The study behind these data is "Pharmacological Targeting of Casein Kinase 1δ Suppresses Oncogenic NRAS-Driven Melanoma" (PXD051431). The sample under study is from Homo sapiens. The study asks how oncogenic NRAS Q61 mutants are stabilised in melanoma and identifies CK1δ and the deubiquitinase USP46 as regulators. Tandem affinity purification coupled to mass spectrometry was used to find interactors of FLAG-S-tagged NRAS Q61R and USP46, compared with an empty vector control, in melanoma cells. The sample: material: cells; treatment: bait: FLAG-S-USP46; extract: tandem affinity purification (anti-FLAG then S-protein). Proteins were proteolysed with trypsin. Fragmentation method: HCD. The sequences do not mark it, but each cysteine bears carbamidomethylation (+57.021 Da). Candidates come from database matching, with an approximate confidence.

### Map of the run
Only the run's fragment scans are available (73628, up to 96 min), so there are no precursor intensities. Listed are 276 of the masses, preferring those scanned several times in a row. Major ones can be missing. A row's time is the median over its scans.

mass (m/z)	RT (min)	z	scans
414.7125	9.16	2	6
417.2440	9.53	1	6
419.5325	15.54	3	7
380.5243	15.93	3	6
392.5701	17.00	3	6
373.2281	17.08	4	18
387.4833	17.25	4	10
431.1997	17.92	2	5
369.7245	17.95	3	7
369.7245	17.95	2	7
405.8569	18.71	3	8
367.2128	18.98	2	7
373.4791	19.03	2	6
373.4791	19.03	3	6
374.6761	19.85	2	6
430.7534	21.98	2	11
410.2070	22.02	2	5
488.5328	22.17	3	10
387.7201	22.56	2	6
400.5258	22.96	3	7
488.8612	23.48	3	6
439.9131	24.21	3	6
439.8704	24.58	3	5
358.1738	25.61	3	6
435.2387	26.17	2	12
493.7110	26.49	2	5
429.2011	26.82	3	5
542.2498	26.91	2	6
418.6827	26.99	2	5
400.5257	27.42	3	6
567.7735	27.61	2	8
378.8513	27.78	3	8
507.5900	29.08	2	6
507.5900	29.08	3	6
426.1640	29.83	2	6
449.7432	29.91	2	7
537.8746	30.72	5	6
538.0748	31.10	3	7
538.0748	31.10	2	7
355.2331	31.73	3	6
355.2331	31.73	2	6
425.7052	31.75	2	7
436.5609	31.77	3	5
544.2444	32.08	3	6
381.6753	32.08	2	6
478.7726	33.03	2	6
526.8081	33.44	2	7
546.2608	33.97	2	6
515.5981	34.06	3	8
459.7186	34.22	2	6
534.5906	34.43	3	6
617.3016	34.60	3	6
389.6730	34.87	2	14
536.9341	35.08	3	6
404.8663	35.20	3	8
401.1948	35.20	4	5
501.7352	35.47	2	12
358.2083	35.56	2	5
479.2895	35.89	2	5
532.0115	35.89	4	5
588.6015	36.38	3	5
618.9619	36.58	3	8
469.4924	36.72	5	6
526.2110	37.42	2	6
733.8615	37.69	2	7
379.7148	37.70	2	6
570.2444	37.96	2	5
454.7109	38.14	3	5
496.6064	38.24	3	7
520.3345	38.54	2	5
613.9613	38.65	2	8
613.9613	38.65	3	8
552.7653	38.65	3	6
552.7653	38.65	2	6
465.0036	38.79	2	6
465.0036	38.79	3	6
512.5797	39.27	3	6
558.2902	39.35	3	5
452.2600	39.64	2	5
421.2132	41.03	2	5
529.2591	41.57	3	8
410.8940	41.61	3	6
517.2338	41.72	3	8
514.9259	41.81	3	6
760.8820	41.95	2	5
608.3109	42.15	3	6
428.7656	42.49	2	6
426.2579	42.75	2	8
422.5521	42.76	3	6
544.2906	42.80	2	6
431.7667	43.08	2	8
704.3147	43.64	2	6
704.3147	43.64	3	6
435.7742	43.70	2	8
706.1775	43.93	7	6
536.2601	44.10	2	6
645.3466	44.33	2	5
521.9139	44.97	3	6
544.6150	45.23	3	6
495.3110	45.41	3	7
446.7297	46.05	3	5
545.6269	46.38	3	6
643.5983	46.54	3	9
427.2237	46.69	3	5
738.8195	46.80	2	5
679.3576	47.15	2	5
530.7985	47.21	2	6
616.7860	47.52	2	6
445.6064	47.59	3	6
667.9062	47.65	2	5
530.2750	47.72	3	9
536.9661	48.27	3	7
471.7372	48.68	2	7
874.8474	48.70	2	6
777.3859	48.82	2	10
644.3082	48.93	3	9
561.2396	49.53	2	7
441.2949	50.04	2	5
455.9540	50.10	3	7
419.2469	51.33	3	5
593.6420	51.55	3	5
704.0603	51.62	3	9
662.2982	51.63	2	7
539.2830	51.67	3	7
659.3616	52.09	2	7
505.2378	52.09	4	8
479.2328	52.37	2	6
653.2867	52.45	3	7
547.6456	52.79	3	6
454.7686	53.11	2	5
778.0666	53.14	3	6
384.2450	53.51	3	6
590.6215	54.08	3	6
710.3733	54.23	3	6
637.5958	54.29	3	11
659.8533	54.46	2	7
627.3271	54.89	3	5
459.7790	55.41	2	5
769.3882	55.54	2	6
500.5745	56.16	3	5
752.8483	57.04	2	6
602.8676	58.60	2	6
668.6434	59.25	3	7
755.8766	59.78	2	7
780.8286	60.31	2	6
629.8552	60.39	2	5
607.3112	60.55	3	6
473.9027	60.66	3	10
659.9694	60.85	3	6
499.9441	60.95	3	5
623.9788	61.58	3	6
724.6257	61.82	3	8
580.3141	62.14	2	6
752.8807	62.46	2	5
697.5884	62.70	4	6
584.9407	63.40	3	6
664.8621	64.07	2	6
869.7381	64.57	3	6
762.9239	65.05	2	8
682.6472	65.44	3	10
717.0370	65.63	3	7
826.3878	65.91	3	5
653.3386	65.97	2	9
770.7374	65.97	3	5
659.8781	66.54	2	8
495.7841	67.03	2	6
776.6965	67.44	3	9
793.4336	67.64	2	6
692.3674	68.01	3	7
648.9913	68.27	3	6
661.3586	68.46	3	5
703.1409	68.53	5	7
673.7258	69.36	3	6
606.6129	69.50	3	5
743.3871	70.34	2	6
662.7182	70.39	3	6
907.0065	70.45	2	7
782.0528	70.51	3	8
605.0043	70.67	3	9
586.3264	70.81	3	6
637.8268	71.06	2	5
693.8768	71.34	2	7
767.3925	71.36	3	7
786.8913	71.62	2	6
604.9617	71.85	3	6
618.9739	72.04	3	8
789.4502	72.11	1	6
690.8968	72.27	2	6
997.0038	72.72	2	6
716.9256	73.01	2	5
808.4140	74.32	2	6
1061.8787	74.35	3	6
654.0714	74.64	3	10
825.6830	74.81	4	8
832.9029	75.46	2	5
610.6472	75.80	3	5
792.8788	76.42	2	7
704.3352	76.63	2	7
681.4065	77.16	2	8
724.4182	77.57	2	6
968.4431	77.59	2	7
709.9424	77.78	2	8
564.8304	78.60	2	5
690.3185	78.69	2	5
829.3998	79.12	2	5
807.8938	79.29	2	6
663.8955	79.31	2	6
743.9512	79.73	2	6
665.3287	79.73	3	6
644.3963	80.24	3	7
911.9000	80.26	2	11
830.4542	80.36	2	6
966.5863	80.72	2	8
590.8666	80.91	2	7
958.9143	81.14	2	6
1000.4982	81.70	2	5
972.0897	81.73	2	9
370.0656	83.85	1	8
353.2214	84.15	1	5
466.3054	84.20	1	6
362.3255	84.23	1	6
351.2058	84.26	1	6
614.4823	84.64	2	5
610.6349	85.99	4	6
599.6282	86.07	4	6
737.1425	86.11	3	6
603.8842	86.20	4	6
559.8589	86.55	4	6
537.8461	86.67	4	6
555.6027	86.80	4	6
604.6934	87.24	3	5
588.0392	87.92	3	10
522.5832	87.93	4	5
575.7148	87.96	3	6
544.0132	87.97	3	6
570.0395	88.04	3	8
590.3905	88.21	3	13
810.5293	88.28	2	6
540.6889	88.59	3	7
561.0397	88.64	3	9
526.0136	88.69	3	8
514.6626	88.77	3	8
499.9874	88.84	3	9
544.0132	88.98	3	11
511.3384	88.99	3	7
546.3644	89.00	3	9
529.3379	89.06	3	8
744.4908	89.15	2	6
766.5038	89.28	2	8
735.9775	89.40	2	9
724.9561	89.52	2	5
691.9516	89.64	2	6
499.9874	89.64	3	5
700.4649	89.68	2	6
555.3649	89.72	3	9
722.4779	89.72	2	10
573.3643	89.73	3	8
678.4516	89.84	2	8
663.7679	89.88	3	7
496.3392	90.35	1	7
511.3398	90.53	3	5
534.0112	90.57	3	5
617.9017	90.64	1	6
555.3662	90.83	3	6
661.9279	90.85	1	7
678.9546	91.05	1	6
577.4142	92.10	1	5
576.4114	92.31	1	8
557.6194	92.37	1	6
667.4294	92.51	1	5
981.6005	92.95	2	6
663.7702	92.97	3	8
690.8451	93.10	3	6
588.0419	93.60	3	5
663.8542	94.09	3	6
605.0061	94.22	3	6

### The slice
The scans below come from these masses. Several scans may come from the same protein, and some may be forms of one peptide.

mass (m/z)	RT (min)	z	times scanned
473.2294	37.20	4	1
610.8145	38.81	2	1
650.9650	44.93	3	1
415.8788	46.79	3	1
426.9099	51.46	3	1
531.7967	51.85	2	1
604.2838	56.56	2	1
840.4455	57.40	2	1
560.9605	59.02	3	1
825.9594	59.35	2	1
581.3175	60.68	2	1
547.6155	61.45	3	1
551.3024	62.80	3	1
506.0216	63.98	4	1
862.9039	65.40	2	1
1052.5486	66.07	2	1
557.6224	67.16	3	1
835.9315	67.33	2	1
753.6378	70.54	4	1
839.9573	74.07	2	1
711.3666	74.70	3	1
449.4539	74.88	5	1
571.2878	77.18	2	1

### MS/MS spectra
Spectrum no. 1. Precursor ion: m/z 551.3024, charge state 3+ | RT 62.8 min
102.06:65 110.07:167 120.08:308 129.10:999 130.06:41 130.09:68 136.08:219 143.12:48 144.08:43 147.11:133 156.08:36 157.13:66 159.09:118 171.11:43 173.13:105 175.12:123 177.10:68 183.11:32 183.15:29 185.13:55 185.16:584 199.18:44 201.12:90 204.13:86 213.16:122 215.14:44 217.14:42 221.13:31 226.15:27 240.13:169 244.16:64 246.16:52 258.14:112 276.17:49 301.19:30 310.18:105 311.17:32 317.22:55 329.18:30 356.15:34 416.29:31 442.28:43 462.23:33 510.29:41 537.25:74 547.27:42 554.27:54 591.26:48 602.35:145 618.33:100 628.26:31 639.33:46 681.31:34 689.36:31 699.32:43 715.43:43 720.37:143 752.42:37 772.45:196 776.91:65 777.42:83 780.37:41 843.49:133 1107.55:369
Sequence: VIGFKPEEIQ[Deamidated]TVYK
Chance of being right: 99%
Fragment assignments:
102.06 imm(E)
120.08 imm(F)
129.10 y1-H2O
130.09 y1-NH3
136.08 imm(Y)
147.11 y1
185.16 a2
213.16 b2
310.18 y2
356.15 internal PEE
510.29 y4
618.33 y10 2+
639.33 y5
699.32 internal PEEIQ[Deamidated]T
720.37 y12 2+
752.42 y6
776.91 y13 2+
777.42 y13 2+ iso1
1107.55 y9

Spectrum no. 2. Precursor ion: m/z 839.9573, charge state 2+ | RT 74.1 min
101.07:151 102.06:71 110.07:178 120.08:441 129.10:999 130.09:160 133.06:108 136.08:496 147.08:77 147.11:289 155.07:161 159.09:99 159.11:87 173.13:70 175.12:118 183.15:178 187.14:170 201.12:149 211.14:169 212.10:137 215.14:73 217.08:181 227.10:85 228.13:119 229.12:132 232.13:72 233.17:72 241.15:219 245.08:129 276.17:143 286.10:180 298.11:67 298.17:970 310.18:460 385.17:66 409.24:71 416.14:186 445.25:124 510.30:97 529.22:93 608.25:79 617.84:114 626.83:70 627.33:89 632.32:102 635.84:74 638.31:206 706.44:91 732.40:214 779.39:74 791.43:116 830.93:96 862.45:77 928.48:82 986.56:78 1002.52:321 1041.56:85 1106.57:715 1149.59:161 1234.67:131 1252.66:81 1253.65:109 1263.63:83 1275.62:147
Against scan 1, this peptide measures about 27.01 Da heavier. The peaks in common include scan 1's y1, y2 and y4.
Sequence: [Formyl]-VIGFKPEEIQTVYK
Chance of being right: 85%
Fragment assignments:
101.07 imm(Q)
102.06 imm(E)
120.08 imm(F)
129.10 y1-H2O
130.09 y1-NH3
136.08 imm(Y)
147.11 y1
173.13 internal TV-CO
201.12 internal TV
227.10 internal PE
241.15 b2
276.17 internal FK
298.17 b3
310.18 y2
409.24 y3
445.25 b4
510.30 y4
617.84 y10 2+
626.83 b11-H2O 2+
627.33 b11-H2O 2+ iso1
635.84 b11 2+
928.48 b8
1041.56 b9
1106.57 y9
1234.67 y10
1252.66 b11-H2O
1253.65 b11-H2O iso1

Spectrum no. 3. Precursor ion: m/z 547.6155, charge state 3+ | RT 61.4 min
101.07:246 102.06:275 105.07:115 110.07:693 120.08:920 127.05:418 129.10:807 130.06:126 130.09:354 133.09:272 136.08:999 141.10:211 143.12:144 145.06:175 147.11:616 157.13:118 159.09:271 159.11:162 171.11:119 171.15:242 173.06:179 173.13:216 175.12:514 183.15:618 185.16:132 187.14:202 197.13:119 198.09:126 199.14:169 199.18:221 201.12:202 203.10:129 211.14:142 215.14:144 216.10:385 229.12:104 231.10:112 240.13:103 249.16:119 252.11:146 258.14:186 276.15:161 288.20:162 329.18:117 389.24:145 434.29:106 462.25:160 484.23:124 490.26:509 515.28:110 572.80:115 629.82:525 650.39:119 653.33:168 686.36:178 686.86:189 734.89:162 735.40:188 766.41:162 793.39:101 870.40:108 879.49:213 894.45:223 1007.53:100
Sequence: GDPIGGHIN[Deamidated]NYLLEK
Chance of being right: 55%
Alternative assignments: GDPIGGHINN[Deamidated]YLLEK (confidence 40%)
These differ only in where the modification sits.
Fragment assignments for the first candidate:
102.06 imm(E)
110.07 imm(H)
129.10 y1-H2O
130.09 y1-NH3
136.08 imm(Y)
145.06 a2
147.11 y1
173.06 b2
258.14 y2-H2O
276.15 y2
389.24 y3
462.25 internal PIGGH
490.26 y13 3+
572.80 y9 2+
629.82 y11 2+
686.36 y12 2+
686.86 y12 2+ iso1
734.89 y13 2+
735.40 y13 2+ iso1
894.45 y7
1007.53 y8

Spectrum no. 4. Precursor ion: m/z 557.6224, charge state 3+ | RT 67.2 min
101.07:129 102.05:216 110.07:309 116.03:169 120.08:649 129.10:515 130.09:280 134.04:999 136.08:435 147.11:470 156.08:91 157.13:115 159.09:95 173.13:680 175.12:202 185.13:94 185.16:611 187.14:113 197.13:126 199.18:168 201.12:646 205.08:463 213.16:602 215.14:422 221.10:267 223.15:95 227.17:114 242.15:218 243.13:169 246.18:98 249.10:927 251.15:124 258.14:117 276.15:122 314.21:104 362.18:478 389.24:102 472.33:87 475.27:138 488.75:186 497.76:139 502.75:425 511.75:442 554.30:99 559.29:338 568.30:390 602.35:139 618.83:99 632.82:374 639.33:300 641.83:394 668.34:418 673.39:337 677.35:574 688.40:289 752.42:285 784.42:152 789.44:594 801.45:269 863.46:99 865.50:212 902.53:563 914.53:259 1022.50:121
Sequence: ELYERPPHLFAIAD
Chance of being right: 99%
Fragment assignments:
102.05 a1
110.07 imm(H)
116.03 y1-H2O
120.08 imm(F)
134.04 y1
136.08 imm(Y)
205.08 y2
215.14 a2
243.13 b2
502.75 b8-H2O 2+
511.75 b8 2+
559.29 b9-H2O 2+
568.30 b9 2+
632.82 b10-H2O 2+
641.83 b10 2+
668.34 b11-H2O 2+
677.35 b11 2+
1022.50 b8

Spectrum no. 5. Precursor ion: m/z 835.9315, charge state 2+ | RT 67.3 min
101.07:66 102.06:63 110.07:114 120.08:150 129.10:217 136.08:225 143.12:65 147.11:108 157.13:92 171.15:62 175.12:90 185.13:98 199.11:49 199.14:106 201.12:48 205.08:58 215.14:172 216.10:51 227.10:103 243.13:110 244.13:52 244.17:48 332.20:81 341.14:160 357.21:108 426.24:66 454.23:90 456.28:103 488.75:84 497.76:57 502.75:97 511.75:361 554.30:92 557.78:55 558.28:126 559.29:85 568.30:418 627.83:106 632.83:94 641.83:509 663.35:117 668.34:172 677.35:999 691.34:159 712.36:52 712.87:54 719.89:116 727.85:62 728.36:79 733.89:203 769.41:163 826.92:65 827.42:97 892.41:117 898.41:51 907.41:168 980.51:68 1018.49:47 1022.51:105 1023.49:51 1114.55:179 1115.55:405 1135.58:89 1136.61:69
Same neutral mass as scan 4, at another charge and at about the same time. Recurring here: scan 4's b2, b8, b8 2+, b9 2+, b10 2+, b11 2+ and y2.
Sequence: ELYERPPHLFAIAD
Chance of being right: 99%
Fragment assignments:
102.06 a1
110.07 imm(H)
120.08 imm(F)
136.08 imm(Y)
157.13 internal AI-CO
185.13 internal AI
205.08 y2
215.14 a2
243.13 b2
332.20 internal LFA
502.75 b8-H2O 2+
511.75 b8 2+
559.29 b9-H2O 2+
568.30 b9 2+
632.83 b10-H2O 2+
641.83 b10 2+
668.34 b11-H2O 2+
677.35 b11 2+
691.34 b5
733.89 b12 2+
769.41 b13 2+
826.92 precursor-H2O 2+
827.42 precursor-H2O 2+ iso1
980.51 y9
1022.51 b8
1135.58 b9
1136.61 y10

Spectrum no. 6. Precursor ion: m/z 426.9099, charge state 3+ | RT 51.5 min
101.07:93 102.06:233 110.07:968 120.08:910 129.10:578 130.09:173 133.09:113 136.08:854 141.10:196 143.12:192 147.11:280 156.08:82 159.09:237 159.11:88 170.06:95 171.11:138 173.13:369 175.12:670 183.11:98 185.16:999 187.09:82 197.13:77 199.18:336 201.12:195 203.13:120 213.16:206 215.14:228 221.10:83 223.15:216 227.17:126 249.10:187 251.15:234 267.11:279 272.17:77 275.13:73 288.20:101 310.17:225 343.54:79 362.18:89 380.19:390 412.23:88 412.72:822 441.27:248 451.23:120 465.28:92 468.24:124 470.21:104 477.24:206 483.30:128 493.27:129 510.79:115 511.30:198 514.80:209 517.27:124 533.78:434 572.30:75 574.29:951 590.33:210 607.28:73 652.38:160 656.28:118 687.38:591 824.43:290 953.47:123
Sequence: VLIEHIGNLDR
Chance of being right: 99%
Fragment assignments:
102.06 imm(E)
110.07 imm(H)
143.12 internal IG-CO
171.11 internal IG
175.12 y1
185.16 a2
199.18 internal LI-CO
213.16 b2
223.15 internal HI-CO
227.17 internal LI
249.10 internal EH-H2O
251.15 internal HI
267.11 internal EH
362.18 internal IEH-H2O
380.19 internal IEH
412.72 y7 2+
468.24 y8-H2O 2+
477.24 y8 2+
493.27 internal LIEH
517.27 y4
533.78 y9 2+
574.29 y5
590.33 y10 2+
687.38 y6
824.43 y7
953.47 y8

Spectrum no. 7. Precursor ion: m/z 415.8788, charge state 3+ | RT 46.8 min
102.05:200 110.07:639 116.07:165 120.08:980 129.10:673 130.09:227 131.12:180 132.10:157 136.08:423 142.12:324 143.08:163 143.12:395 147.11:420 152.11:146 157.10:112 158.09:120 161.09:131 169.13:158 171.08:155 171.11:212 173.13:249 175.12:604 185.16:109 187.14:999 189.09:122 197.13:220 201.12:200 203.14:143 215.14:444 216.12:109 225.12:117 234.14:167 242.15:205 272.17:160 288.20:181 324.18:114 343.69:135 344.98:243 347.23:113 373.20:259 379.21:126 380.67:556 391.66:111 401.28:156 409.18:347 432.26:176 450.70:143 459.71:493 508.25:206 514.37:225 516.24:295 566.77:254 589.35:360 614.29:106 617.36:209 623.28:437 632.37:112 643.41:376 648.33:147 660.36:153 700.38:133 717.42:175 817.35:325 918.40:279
Sequence: LTLTGHDEFGR
Chance of being right: 99%
Fragment assignments:
102.05 imm(E)
110.07 imm(H)
120.08 imm(F)
158.09 y1-NH3
175.12 y1
187.14 a2
197.13 b2-H2O
215.14 b2
379.21 y3
380.67 y6 2+
409.18 y7 2+
450.70 y8-H2O 2+
459.71 y8 2+
508.25 y4
516.24 y9 2+
566.77 y10 2+
623.28 y5
817.35 y7
918.40 y8

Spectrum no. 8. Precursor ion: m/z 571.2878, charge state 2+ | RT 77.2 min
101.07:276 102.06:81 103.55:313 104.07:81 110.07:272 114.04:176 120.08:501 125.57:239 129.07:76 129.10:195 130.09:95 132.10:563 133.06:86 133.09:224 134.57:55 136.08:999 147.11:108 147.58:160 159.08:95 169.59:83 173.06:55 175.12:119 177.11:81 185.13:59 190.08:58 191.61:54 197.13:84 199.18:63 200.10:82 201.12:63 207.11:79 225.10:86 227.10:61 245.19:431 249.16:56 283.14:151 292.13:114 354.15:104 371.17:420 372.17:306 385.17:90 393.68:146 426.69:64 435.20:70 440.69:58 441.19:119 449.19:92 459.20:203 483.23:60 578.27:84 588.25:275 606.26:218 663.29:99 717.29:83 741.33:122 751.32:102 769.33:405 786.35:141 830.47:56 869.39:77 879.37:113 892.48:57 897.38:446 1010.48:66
Sequence: SFHSFYQLL
Chance of being right: 99%
Fragment assignments:
101.07 imm(Q)
110.07 imm(H)
120.08 imm(F)
132.10 y1
136.08 imm(Y)
207.11 a2
225.10 internal HS
245.19 y2
292.13 internal YQ
354.15 b3-H2O
372.17 b3
385.17 b6 2+
440.69 b7-NH3 2+
441.19 b4-H2O
449.19 b7 2+
459.20 b4
578.27 a5
588.25 b5-H2O
606.26 b5
741.33 a6
751.32 b6-H2O
769.33 b6
869.39 a7
879.37 b7-H2O
897.38 b7
1010.48 b8

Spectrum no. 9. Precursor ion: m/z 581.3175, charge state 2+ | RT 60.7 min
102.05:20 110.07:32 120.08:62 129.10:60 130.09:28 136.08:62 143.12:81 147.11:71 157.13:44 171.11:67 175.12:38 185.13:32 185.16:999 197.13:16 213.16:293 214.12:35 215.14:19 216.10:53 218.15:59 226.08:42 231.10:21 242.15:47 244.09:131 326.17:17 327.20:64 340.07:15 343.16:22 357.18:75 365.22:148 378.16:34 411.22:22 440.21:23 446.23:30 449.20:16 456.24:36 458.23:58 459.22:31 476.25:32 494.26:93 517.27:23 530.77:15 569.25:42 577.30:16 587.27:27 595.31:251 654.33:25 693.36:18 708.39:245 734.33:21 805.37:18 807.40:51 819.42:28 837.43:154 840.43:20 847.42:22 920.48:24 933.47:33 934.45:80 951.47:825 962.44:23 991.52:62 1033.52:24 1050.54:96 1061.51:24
Sequence: AVALNEEFLR
Chance of being right: 75%
Fragment assignments:
102.05 imm(E)
120.08 imm(F)
143.12 a2
171.11 b2
175.12 y1
242.15 b3
693.36 y5
807.40 y6
920.48 y7
991.52 y8

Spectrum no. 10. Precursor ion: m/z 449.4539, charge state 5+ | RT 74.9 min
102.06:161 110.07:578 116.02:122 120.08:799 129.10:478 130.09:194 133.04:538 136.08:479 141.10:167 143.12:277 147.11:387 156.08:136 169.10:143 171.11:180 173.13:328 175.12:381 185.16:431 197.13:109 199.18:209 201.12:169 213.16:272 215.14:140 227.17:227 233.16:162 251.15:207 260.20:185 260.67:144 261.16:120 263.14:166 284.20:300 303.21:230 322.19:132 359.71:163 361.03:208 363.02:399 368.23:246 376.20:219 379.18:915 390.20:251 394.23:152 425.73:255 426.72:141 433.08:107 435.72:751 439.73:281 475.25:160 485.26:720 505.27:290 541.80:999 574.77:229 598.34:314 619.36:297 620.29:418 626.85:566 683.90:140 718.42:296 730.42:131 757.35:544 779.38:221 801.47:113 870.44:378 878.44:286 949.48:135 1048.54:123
Sequence: VPLHSLACLGLLVLHDSDRK
Chance of being right: 99%
Fragment assignments:
110.07 imm(H)
129.10 y1-H2O
130.09 y1-NH3
133.04 imm(C(cam))
143.12 internal LG-CO
147.11 y1
169.10 y4 3+
171.11 internal LG
173.13 internal SL-CO
185.16 internal LV-CO
197.13 b2
199.18 internal LL-CO
201.12 internal SL
213.16 internal LV
227.17 internal LL
251.15 internal LH
284.20 internal LGL
303.21 y2
359.71 b7 2+
379.18 y6 2+
435.72 y7 2+
439.73 b8 2+
485.26 y8 2+
505.27 y4
541.80 y9 2+
598.34 y10 2+
619.36 internal PLHSLA
620.29 y5
626.85 y11 2+
718.42 b7
757.35 y6
870.44 y7
878.44 b8

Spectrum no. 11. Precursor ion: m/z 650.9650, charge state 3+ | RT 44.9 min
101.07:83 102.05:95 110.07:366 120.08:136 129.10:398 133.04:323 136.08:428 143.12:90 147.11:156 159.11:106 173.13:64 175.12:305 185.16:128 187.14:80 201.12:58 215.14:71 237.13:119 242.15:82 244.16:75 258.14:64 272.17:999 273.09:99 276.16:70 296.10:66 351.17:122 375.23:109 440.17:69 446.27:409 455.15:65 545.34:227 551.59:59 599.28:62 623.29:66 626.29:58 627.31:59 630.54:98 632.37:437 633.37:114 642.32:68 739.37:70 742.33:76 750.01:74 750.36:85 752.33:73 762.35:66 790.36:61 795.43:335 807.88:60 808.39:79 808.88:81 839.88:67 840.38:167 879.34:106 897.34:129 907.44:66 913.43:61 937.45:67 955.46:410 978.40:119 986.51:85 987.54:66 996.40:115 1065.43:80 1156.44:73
Sequence: VHNPCSDSVCYSVAVTR
Chance of being right: 99%
Fragment assignments:
110.07 imm(H)
133.04 imm(C(cam))
136.08 imm(Y)
173.13 internal VT-CO
175.12 y1
201.12 internal VT
237.13 b2
258.14 internal SVA
276.16 y2
351.17 b3
375.23 y3
440.17 b8-H2O 2+
446.27 y4
545.34 y5
632.37 y6
752.33 y13 2+
795.43 y7
879.34 b8-H2O
897.34 b8
937.45 y8-H2O
955.46 y8
978.40 b9-H2O
996.40 b9
1156.44 b10

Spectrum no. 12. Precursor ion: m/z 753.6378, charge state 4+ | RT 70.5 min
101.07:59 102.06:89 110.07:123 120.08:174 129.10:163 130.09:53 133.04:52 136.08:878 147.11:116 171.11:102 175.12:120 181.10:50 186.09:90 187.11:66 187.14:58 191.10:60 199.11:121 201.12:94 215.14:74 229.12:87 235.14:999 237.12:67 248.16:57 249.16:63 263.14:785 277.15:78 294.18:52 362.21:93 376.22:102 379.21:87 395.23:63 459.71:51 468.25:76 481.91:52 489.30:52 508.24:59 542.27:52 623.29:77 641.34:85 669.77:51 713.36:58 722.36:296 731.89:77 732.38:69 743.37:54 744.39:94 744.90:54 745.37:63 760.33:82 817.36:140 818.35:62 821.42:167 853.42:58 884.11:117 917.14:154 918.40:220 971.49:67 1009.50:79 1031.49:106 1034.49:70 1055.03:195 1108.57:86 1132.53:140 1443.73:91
Relative to scan 7, this peptide measures about 1765.91 Da heavier. Recurring here: scan 7's y1, y3, y5, y7, y8 and y8 2+.
Sequence: VYVYLQHPAGIEPTPTLTLTGHDEFGR
Chance of being right: 99%
Fragment assignments:
101.07 imm(Q)
102.06 imm(E)
110.07 imm(H)
120.08 imm(F)
136.08 imm(Y)
171.11 internal GI
175.12 y1
181.10 internal PT-H2O
187.14 internal TL-CO
199.11 internal PT
215.14 internal TL
235.14 a2
249.16 internal YL-CO
263.14 b2
277.15 internal YL
362.21 b3
376.22 internal VYL
379.21 y3
459.71 y8 2+
468.25 internal PAGIE
481.91 y13 3+
542.27 internal YLQH
623.29 y5
713.36 y13-H2O 2+
722.36 y13 2+
760.33 y6
817.36 y7
821.42 y15 2+
884.11 y24 3+
917.14 y25 3+
918.40 y8
971.49 y26 3+
1031.49 y9
1055.03 y20 2+
1132.53 y10
1443.73 y13

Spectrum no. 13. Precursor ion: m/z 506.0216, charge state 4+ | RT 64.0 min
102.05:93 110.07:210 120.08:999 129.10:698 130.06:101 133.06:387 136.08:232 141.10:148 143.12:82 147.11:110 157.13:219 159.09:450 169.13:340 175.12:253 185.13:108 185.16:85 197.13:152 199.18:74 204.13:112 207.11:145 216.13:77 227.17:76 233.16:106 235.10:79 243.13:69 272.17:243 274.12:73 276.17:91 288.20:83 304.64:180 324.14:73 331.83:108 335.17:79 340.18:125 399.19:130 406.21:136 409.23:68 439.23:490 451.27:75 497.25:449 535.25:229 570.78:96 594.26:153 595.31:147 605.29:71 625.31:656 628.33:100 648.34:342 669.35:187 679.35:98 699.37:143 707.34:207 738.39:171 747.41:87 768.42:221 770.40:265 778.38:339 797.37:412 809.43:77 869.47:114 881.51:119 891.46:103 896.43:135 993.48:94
Sequence: GVSKPEAVLFPVSDWHPR
Chance of being right: 99%
Fragment assignments:
102.05 imm(E)
110.07 imm(H)
120.08 imm(F)
129.10 a2
159.09 imm(W)
169.13 internal PV-CO
175.12 y1
197.13 internal PV
216.13 a3
272.17 y2
324.14 internal WH
331.83 y8 3+
399.19 y6 2+
409.23 y3
451.27 b5-H2O
497.25 y8 2+
570.78 y9 2+
595.31 y4
669.35 b7
768.42 b8
797.37 y6
881.51 b9
896.43 y7
993.48 y8

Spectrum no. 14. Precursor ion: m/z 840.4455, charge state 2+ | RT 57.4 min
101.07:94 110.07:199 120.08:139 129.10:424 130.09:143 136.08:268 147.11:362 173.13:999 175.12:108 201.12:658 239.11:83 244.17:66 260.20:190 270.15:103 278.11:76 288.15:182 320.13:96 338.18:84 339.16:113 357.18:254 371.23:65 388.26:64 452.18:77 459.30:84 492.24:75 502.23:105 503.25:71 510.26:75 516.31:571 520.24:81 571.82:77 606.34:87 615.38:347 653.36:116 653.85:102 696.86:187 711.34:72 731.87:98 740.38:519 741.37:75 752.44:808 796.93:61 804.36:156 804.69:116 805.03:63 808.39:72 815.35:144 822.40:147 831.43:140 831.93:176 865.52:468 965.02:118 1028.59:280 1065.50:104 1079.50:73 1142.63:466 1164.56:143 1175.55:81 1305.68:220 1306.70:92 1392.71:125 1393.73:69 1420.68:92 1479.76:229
Sequence: SLSSYNYIHVGAQLK
Chance of being right: 99%
Fragment assignments:
101.07 imm(Q)
110.07 imm(H)
129.10 y1-H2O
130.09 y1-NH3
136.08 imm(Y)
147.11 y1
173.13 a2
201.12 b2
260.20 y2
270.15 b3-H2O
278.11 internal YN
288.15 b3
357.18 b4-H2O
371.23 y3-NH3
388.26 y3
452.18 internal SSYN
459.30 y4
516.31 y5
520.24 b5-H2O
571.82 y10 2+
615.38 y6
696.86 y12 2+
731.87 y13-NH3 2+
740.38 y13 2+
752.44 y7
796.93 y14 2+
815.35 b7
831.43 precursor-H2O 2+
831.93 precursor-NH3 2+
865.52 y8
1028.59 y9
1065.50 b9
1142.63 y10
1164.56 b10
1305.68 y11
1420.68 b13
1479.76 y13

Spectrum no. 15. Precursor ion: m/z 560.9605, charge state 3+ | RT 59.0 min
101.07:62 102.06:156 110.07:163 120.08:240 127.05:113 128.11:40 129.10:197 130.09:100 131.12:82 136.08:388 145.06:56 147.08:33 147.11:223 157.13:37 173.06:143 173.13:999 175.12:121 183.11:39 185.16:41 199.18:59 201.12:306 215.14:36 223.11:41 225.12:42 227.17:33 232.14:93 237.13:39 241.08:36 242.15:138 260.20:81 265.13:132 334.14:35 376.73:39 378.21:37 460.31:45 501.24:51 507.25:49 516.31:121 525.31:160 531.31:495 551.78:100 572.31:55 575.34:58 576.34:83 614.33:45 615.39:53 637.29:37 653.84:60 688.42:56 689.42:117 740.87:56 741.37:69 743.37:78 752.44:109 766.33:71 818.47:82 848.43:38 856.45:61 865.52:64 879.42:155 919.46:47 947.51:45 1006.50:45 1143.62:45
Relative to scan 14, this peptide measures about 0.98 Da heavier. Shared peaks include scan 14's b2, y1, y2, y5, y7 and y8. Shifted by that mass, divided by the ion's charge: that scan's y10 to 1143.62, y10 2+ to 572.31, y13 2+ to 740.87.
Sequence: SLSSYN[Deamidated]YIHVGAQLK
Chance of being right: 98%
Fragment assignments:
101.07 imm(Q)
110.07 imm(H)
129.10 y1-H2O
130.09 y1-NH3
136.08 imm(Y)
147.11 y1
173.13 a2
183.11 b2-H2O
201.12 b2
237.13 internal HV
242.15 internal QL
260.20 y2
376.73 y7 2+
516.31 y5
572.31 y10 2+
653.84 y11 2+
740.87 y13 2+
741.37 y13 2+ iso1
752.44 y7
865.52 y8
1143.62 y10

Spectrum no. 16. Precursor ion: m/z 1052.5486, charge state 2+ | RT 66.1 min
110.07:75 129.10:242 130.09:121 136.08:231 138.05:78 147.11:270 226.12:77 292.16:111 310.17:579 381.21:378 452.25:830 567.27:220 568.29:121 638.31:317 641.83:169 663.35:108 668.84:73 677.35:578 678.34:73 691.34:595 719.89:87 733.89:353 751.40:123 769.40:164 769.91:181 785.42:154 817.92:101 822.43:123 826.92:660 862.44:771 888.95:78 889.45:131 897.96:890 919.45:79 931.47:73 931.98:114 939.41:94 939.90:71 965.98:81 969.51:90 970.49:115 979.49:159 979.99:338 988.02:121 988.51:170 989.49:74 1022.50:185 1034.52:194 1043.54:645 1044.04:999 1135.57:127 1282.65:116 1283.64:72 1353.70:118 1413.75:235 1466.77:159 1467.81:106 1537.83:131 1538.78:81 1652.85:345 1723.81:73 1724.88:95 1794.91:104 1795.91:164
Against scan 5, this peptide measures about 433.23 Da heavier. Recurring here: that scan's b5, b8, b9, b10 2+, b11 2+, b12 2+ and b13 2+. Shifted by that mass: scan 5's y2 to 638.31 (y6 here), y9 to 1413.75 (y13 here).
Sequence: ELYERPPHLFAIADAAYK
Chance of being right: 99%
Fragment assignments:
110.07 imm(H)
129.10 y1-H2O
130.09 y1-NH3
136.08 imm(Y)
147.11 y1
292.16 y2-H2O
310.17 y2
381.21 y3
452.25 y4
567.27 y5
638.31 y6
641.83 b10 2+
663.35 internal PPHLFA
668.84 b11-NH3 2+
677.35 b11 2+
691.34 b5
733.89 b12 2+
751.40 y7
769.40 b13 2+
769.91 b13 2+ iso1
785.42 y14 2+
817.92 b14-H2O 2+
822.43 y8
826.92 b14 2+
862.44 b15 2+
888.95 b16-H2O 2+
889.45 b16-NH3 2+
897.96 b16 2+
931.47 y16 2+
969.51 y9
970.49 b17-H2O 2+
979.49 b17 2+
979.99 b17 2+ iso1
988.02 y17 2+
1022.50 b8
1043.54 precursor-H2O 2+
1044.04 precursor-NH3 2+
1135.57 b9
1282.65 b10
1353.70 b11
1413.75 y13
1466.77 b12
1537.83 b13
1652.85 b14
1794.91 b16
1795.91 b16 iso1

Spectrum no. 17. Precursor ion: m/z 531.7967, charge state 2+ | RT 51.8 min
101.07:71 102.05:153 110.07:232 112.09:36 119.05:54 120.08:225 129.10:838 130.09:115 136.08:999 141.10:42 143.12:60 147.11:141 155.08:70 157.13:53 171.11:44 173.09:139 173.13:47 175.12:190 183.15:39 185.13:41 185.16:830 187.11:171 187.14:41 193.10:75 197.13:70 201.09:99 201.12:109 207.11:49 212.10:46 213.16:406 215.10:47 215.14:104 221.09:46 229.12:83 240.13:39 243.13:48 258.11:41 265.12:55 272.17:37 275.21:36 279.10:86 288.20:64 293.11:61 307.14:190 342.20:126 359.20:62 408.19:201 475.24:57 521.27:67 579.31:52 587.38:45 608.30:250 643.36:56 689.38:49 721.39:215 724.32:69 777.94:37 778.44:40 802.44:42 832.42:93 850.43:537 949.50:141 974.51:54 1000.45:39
Sequence: IVEISLTCK
Chance of being right: 99%
Fragment assignments:
102.05 imm(E)
129.10 y1-H2O
130.09 y1-NH3
147.11 y1
185.16 a2
213.16 b2
307.14 y2
342.20 b3
408.19 y3
521.27 y4
608.30 y5
721.39 y6
832.42 y7-H2O
850.43 y7
949.50 y8

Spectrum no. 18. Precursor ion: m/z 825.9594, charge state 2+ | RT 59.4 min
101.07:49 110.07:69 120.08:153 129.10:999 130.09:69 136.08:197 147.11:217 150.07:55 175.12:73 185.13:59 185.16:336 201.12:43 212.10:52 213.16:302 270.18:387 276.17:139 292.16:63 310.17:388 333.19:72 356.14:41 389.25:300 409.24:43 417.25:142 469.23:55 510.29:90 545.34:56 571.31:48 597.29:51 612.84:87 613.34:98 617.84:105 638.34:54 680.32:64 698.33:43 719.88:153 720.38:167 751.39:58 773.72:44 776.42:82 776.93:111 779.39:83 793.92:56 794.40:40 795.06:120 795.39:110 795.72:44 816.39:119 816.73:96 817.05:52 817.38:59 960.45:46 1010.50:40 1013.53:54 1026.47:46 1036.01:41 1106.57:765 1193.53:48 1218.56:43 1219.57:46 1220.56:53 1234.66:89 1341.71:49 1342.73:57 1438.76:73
Compared with scan 1, the neutral mass is about 0.98 Da lighter. Recurring here: scan 1's b2, y1, y2 and y4. Moved by the same mass, divided by the ion's charge: scan 1's y5 to 638.34, y9 to 1106.57, y10 2+ to 617.84, y12 2+ to 719.88, y13 2+ to 776.42.
Sequence: VIGFKPEEIQTVYK
Chance of being right: 99%
Fragment assignments:
101.07 imm(Q)
120.08 imm(F)
129.10 y1-H2O
130.09 y1-NH3
136.08 imm(Y)
147.11 y1
185.16 a2
201.12 internal TV
213.16 b2
270.18 b3
276.17 internal FK
292.16 y2-H2O
310.17 y2
333.19 internal GFK
356.14 internal PEE
389.25 a4
409.24 y3
417.25 b4
469.23 internal PEEI
510.29 y4
545.34 b5
571.31 b10 2+
597.29 internal PEEIQ
612.84 b11-H2O 2+
613.34 b11-H2O 2+ iso1
617.84 y10 2+
638.34 y5
698.33 internal PEEIQT
719.88 y12 2+
720.38 y12 2+ iso1
776.42 y13 2+
1106.57 y9
1234.66 y10
1438.76 y12

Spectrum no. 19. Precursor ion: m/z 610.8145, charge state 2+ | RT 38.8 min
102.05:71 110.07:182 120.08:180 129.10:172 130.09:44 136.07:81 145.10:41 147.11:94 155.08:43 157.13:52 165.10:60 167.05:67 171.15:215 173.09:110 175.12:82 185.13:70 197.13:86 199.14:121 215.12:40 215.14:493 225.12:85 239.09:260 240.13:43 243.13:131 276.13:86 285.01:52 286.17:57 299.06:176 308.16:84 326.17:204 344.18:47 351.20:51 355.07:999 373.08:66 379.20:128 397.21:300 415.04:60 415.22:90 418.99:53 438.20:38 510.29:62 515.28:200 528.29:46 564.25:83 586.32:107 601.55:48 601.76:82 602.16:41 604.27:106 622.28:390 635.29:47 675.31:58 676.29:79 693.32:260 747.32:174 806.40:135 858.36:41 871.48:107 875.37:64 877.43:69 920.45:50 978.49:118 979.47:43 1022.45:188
Sequence: TLAELPEEYR
Chance of being right: 99%
Fragment assignments:
102.05 imm(E)
136.07 imm(Y)
175.12 y1
197.13 b2-H2O
215.14 b2
286.17 b3
397.21 b4-H2O
415.22 b4
510.29 b5-H2O
528.29 b5
675.31 y5-H2O
676.29 y5-NH3
693.32 y5
806.40 y6

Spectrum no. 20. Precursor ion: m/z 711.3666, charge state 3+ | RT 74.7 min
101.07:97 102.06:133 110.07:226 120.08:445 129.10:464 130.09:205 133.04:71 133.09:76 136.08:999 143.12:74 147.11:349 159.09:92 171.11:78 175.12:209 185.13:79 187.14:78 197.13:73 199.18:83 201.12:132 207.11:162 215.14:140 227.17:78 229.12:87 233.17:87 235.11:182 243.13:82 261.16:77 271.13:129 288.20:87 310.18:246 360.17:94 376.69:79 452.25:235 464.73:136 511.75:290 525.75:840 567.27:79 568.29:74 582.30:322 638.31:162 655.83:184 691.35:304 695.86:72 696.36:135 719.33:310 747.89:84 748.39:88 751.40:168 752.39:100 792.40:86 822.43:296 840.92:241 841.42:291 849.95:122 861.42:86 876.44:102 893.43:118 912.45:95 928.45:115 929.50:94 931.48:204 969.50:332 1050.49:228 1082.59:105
Compared with scan 16, this peptide measures about 28.00 Da heavier. The peaks in common include that scan's y2, y4, y5, y6, y7, y8, y9 and y16 2+. Moved by the same mass, divided by the ion's charge: that scan's b5 to 719.33, b8 to 1050.49, b10 2+ to 655.83, b11 2+ to 691.35, b12 2+ to 747.89.
Sequence: [Formyl]-ELYERPPHLFAIADAAYK
Chance of being right: 85%
Fragment assignments:
102.06 imm(E)
110.07 imm(H)
120.08 imm(F)
129.10 y1-H2O
130.09 y1-NH3
136.08 imm(Y)
147.11 y1
185.13 internal AI
207.11 internal AY-CO
233.17 internal LF-CO
235.11 internal AY
243.13 a2
261.16 internal LF
271.13 b2
310.18 y2
360.17 b5 2+
452.25 y4
525.75 b8 2+
567.27 y5
582.30 b9 2+
638.31 y6
655.83 b10 2+
691.35 b11 2+
719.33 b5
747.89 b12 2+
748.39 b12 2+ iso1
751.40 y7
822.43 y8
840.92 b14 2+
841.42 b14 2+ iso1
849.95 y15 2+
876.44 b15 2+
931.48 y16 2+
969.50 y9
1050.49 b8
1082.59 y10

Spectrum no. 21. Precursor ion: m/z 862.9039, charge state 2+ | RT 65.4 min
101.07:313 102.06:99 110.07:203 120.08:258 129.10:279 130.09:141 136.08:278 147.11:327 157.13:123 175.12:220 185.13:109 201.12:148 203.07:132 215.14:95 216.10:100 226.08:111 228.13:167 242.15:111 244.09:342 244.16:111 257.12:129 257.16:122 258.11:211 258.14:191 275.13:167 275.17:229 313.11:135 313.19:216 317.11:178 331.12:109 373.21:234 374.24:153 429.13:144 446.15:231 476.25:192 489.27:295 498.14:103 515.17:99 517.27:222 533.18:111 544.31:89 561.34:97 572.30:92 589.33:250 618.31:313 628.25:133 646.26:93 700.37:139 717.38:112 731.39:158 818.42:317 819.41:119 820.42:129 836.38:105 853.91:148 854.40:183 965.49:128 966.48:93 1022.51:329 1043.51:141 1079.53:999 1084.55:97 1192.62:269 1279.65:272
Sequence: SDNESLGGFSIEDVQK
Chance of being right: 99%
Fragment assignments:
101.07 imm(Q)
102.06 imm(E)
120.08 imm(F)
129.10 y1-H2O
130.09 y1-NH3
147.11 y1
201.12 internal SL
203.07 b2
216.10 internal NE-CO
226.08 internal NE-H2O
228.13 internal VQ
244.09 internal NE
257.16 y2-H2O
258.14 y2-NH3
275.17 y2
313.11 internal NES-H2O
317.11 b3
331.12 internal NES
429.13 b4-NH3
446.15 b4
489.27 y4
515.17 b5-H2O
533.18 b5
618.31 y5
646.26 b6
731.39 y6
818.42 y7
965.49 y8
1022.51 y9
1079.53 y10
1192.62 y11
1279.65 y12

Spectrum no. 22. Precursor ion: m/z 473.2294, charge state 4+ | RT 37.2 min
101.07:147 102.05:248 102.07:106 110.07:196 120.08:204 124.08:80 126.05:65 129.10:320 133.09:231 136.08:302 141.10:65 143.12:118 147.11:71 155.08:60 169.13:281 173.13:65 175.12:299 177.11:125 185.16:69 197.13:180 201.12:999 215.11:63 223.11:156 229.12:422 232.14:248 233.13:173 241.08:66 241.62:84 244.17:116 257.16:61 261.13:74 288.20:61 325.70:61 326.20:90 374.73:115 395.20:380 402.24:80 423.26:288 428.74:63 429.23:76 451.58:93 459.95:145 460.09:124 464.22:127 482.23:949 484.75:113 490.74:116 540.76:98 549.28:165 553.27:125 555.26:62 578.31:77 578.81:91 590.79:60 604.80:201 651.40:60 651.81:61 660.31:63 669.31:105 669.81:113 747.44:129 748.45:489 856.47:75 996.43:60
Sequence: DIIDKQHTEQEASYGR
Chance of being right: 99%
Fragment assignments:
101.07 imm(Q)
102.05 imm(E)
110.07 imm(H)
136.08 imm(Y)
175.12 y1
201.12 a2
215.11 y2-NH3
229.12 b2
232.14 y2
241.62 y4 2+
257.16 internal KQ
395.20 y3
464.22 y4-H2O
482.23 y4
540.76 b9 2+
553.27 y5
604.80 b10 2+
660.31 b11-H2O 2+
669.31 b11 2+
669.81 b11 2+ iso1

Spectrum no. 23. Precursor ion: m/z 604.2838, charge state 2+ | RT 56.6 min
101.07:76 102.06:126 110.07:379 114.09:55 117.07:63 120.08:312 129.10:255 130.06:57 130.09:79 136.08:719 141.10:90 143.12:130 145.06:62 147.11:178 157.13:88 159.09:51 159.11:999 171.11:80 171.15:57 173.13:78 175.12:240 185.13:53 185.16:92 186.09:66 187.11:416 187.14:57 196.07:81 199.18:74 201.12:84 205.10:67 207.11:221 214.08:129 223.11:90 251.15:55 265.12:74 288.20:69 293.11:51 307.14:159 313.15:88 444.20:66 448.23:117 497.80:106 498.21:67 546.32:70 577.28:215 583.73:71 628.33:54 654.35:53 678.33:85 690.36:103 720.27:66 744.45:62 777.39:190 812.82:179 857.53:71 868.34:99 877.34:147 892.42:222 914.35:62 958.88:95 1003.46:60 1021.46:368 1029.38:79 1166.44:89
Sequence: SVEDSLECLR
Chance of being right: 99%
Fragment assignments:
102.06 imm(E)
159.11 a2
175.12 y1
187.11 b2
288.20 y2
448.23 y3
577.28 y4
690.36 y5
777.39 y6
892.42 y7
1003.46 y8-H2O
1021.46 y8

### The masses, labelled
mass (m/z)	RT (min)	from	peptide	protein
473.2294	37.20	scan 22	DIIDKQHTEQEASYGR	MYO1D
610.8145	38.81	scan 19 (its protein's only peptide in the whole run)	TLAELPEEYR	TYW5 (rests on one peptide)
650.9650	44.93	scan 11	VHNPCSDSVCYSVAVTR	SIPA1L1
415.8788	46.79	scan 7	LTLTGHDEFGR	ITGA5
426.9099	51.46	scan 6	VLIEHIGNLDR	CLTC (or a close relative)
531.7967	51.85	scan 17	IVEISLTCK	SSR4
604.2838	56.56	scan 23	SVEDSLECLR	CLTC
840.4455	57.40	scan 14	SLSSYNYIHVGAQLK	MYO1D
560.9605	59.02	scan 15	SLSSYN[Deamidated]YIHVGAQLK	MYO1D
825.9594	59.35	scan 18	VIGFKPEEIQTVYK	MYO1D
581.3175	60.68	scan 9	AVALNEEFLR (uncertain)	DSG2, if the peptide is right
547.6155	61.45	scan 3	GDPIGGHIN[Deamidated]NYLLEK (site uncertain)	MYO1D
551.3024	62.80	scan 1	VIGFKPEEIQ[Deamidated]TVYK	MYO1D
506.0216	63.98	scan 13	GVSKPEAVLFPVSDWHPR	ITGA5
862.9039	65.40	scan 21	SDNESLGGFSIEDVQK	PHF6
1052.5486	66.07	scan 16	ELYERPPHLFAIADAAYK	MYO1D
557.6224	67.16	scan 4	ELYERPPHLFAIAD	MYO1D
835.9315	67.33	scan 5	ELYERPPHLFAIAD	MYO1D
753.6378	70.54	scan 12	VYVYLQHPAGIEPTPTLTLTGHDEFGR	ITGA5
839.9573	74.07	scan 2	[Formyl]-VIGFKPEEIQTVYK	MYO1D
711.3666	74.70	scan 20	[Formyl]-ELYERPPHLFAIADAAYK	MYO1D
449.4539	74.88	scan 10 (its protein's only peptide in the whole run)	VPLHSLACLGLLVLHDSDRK	MFSD5 (rests on one peptide)
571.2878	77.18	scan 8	SFHSFYQLL	MYO1D

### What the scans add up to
- Scans 1, 2, 3, 4, 5, 8, 14, 15, 16, 18, 20 and 22: 7 peptides of Unconventional myosin-Id (MYO1D, O94832). These scans cover residues 70-87, 174-188, 200-208, 224-238, 256-269 and 325-340 of its 1006 residues.
- Scans 6 and 23: 2 peptides of Clathrin heavy chain 1 (CLTC, Q00610). These scans cover residues 659-668 and 1084-1094 of its 1675 residues. 1 of the peptides could also come from a close relative.
- Scans 7, 12 and 13: 3 peptides of Integrin alpha-5 (ITGA5, P08648). These scans cover residues 365-391 and 796-813 of its 1049 residues.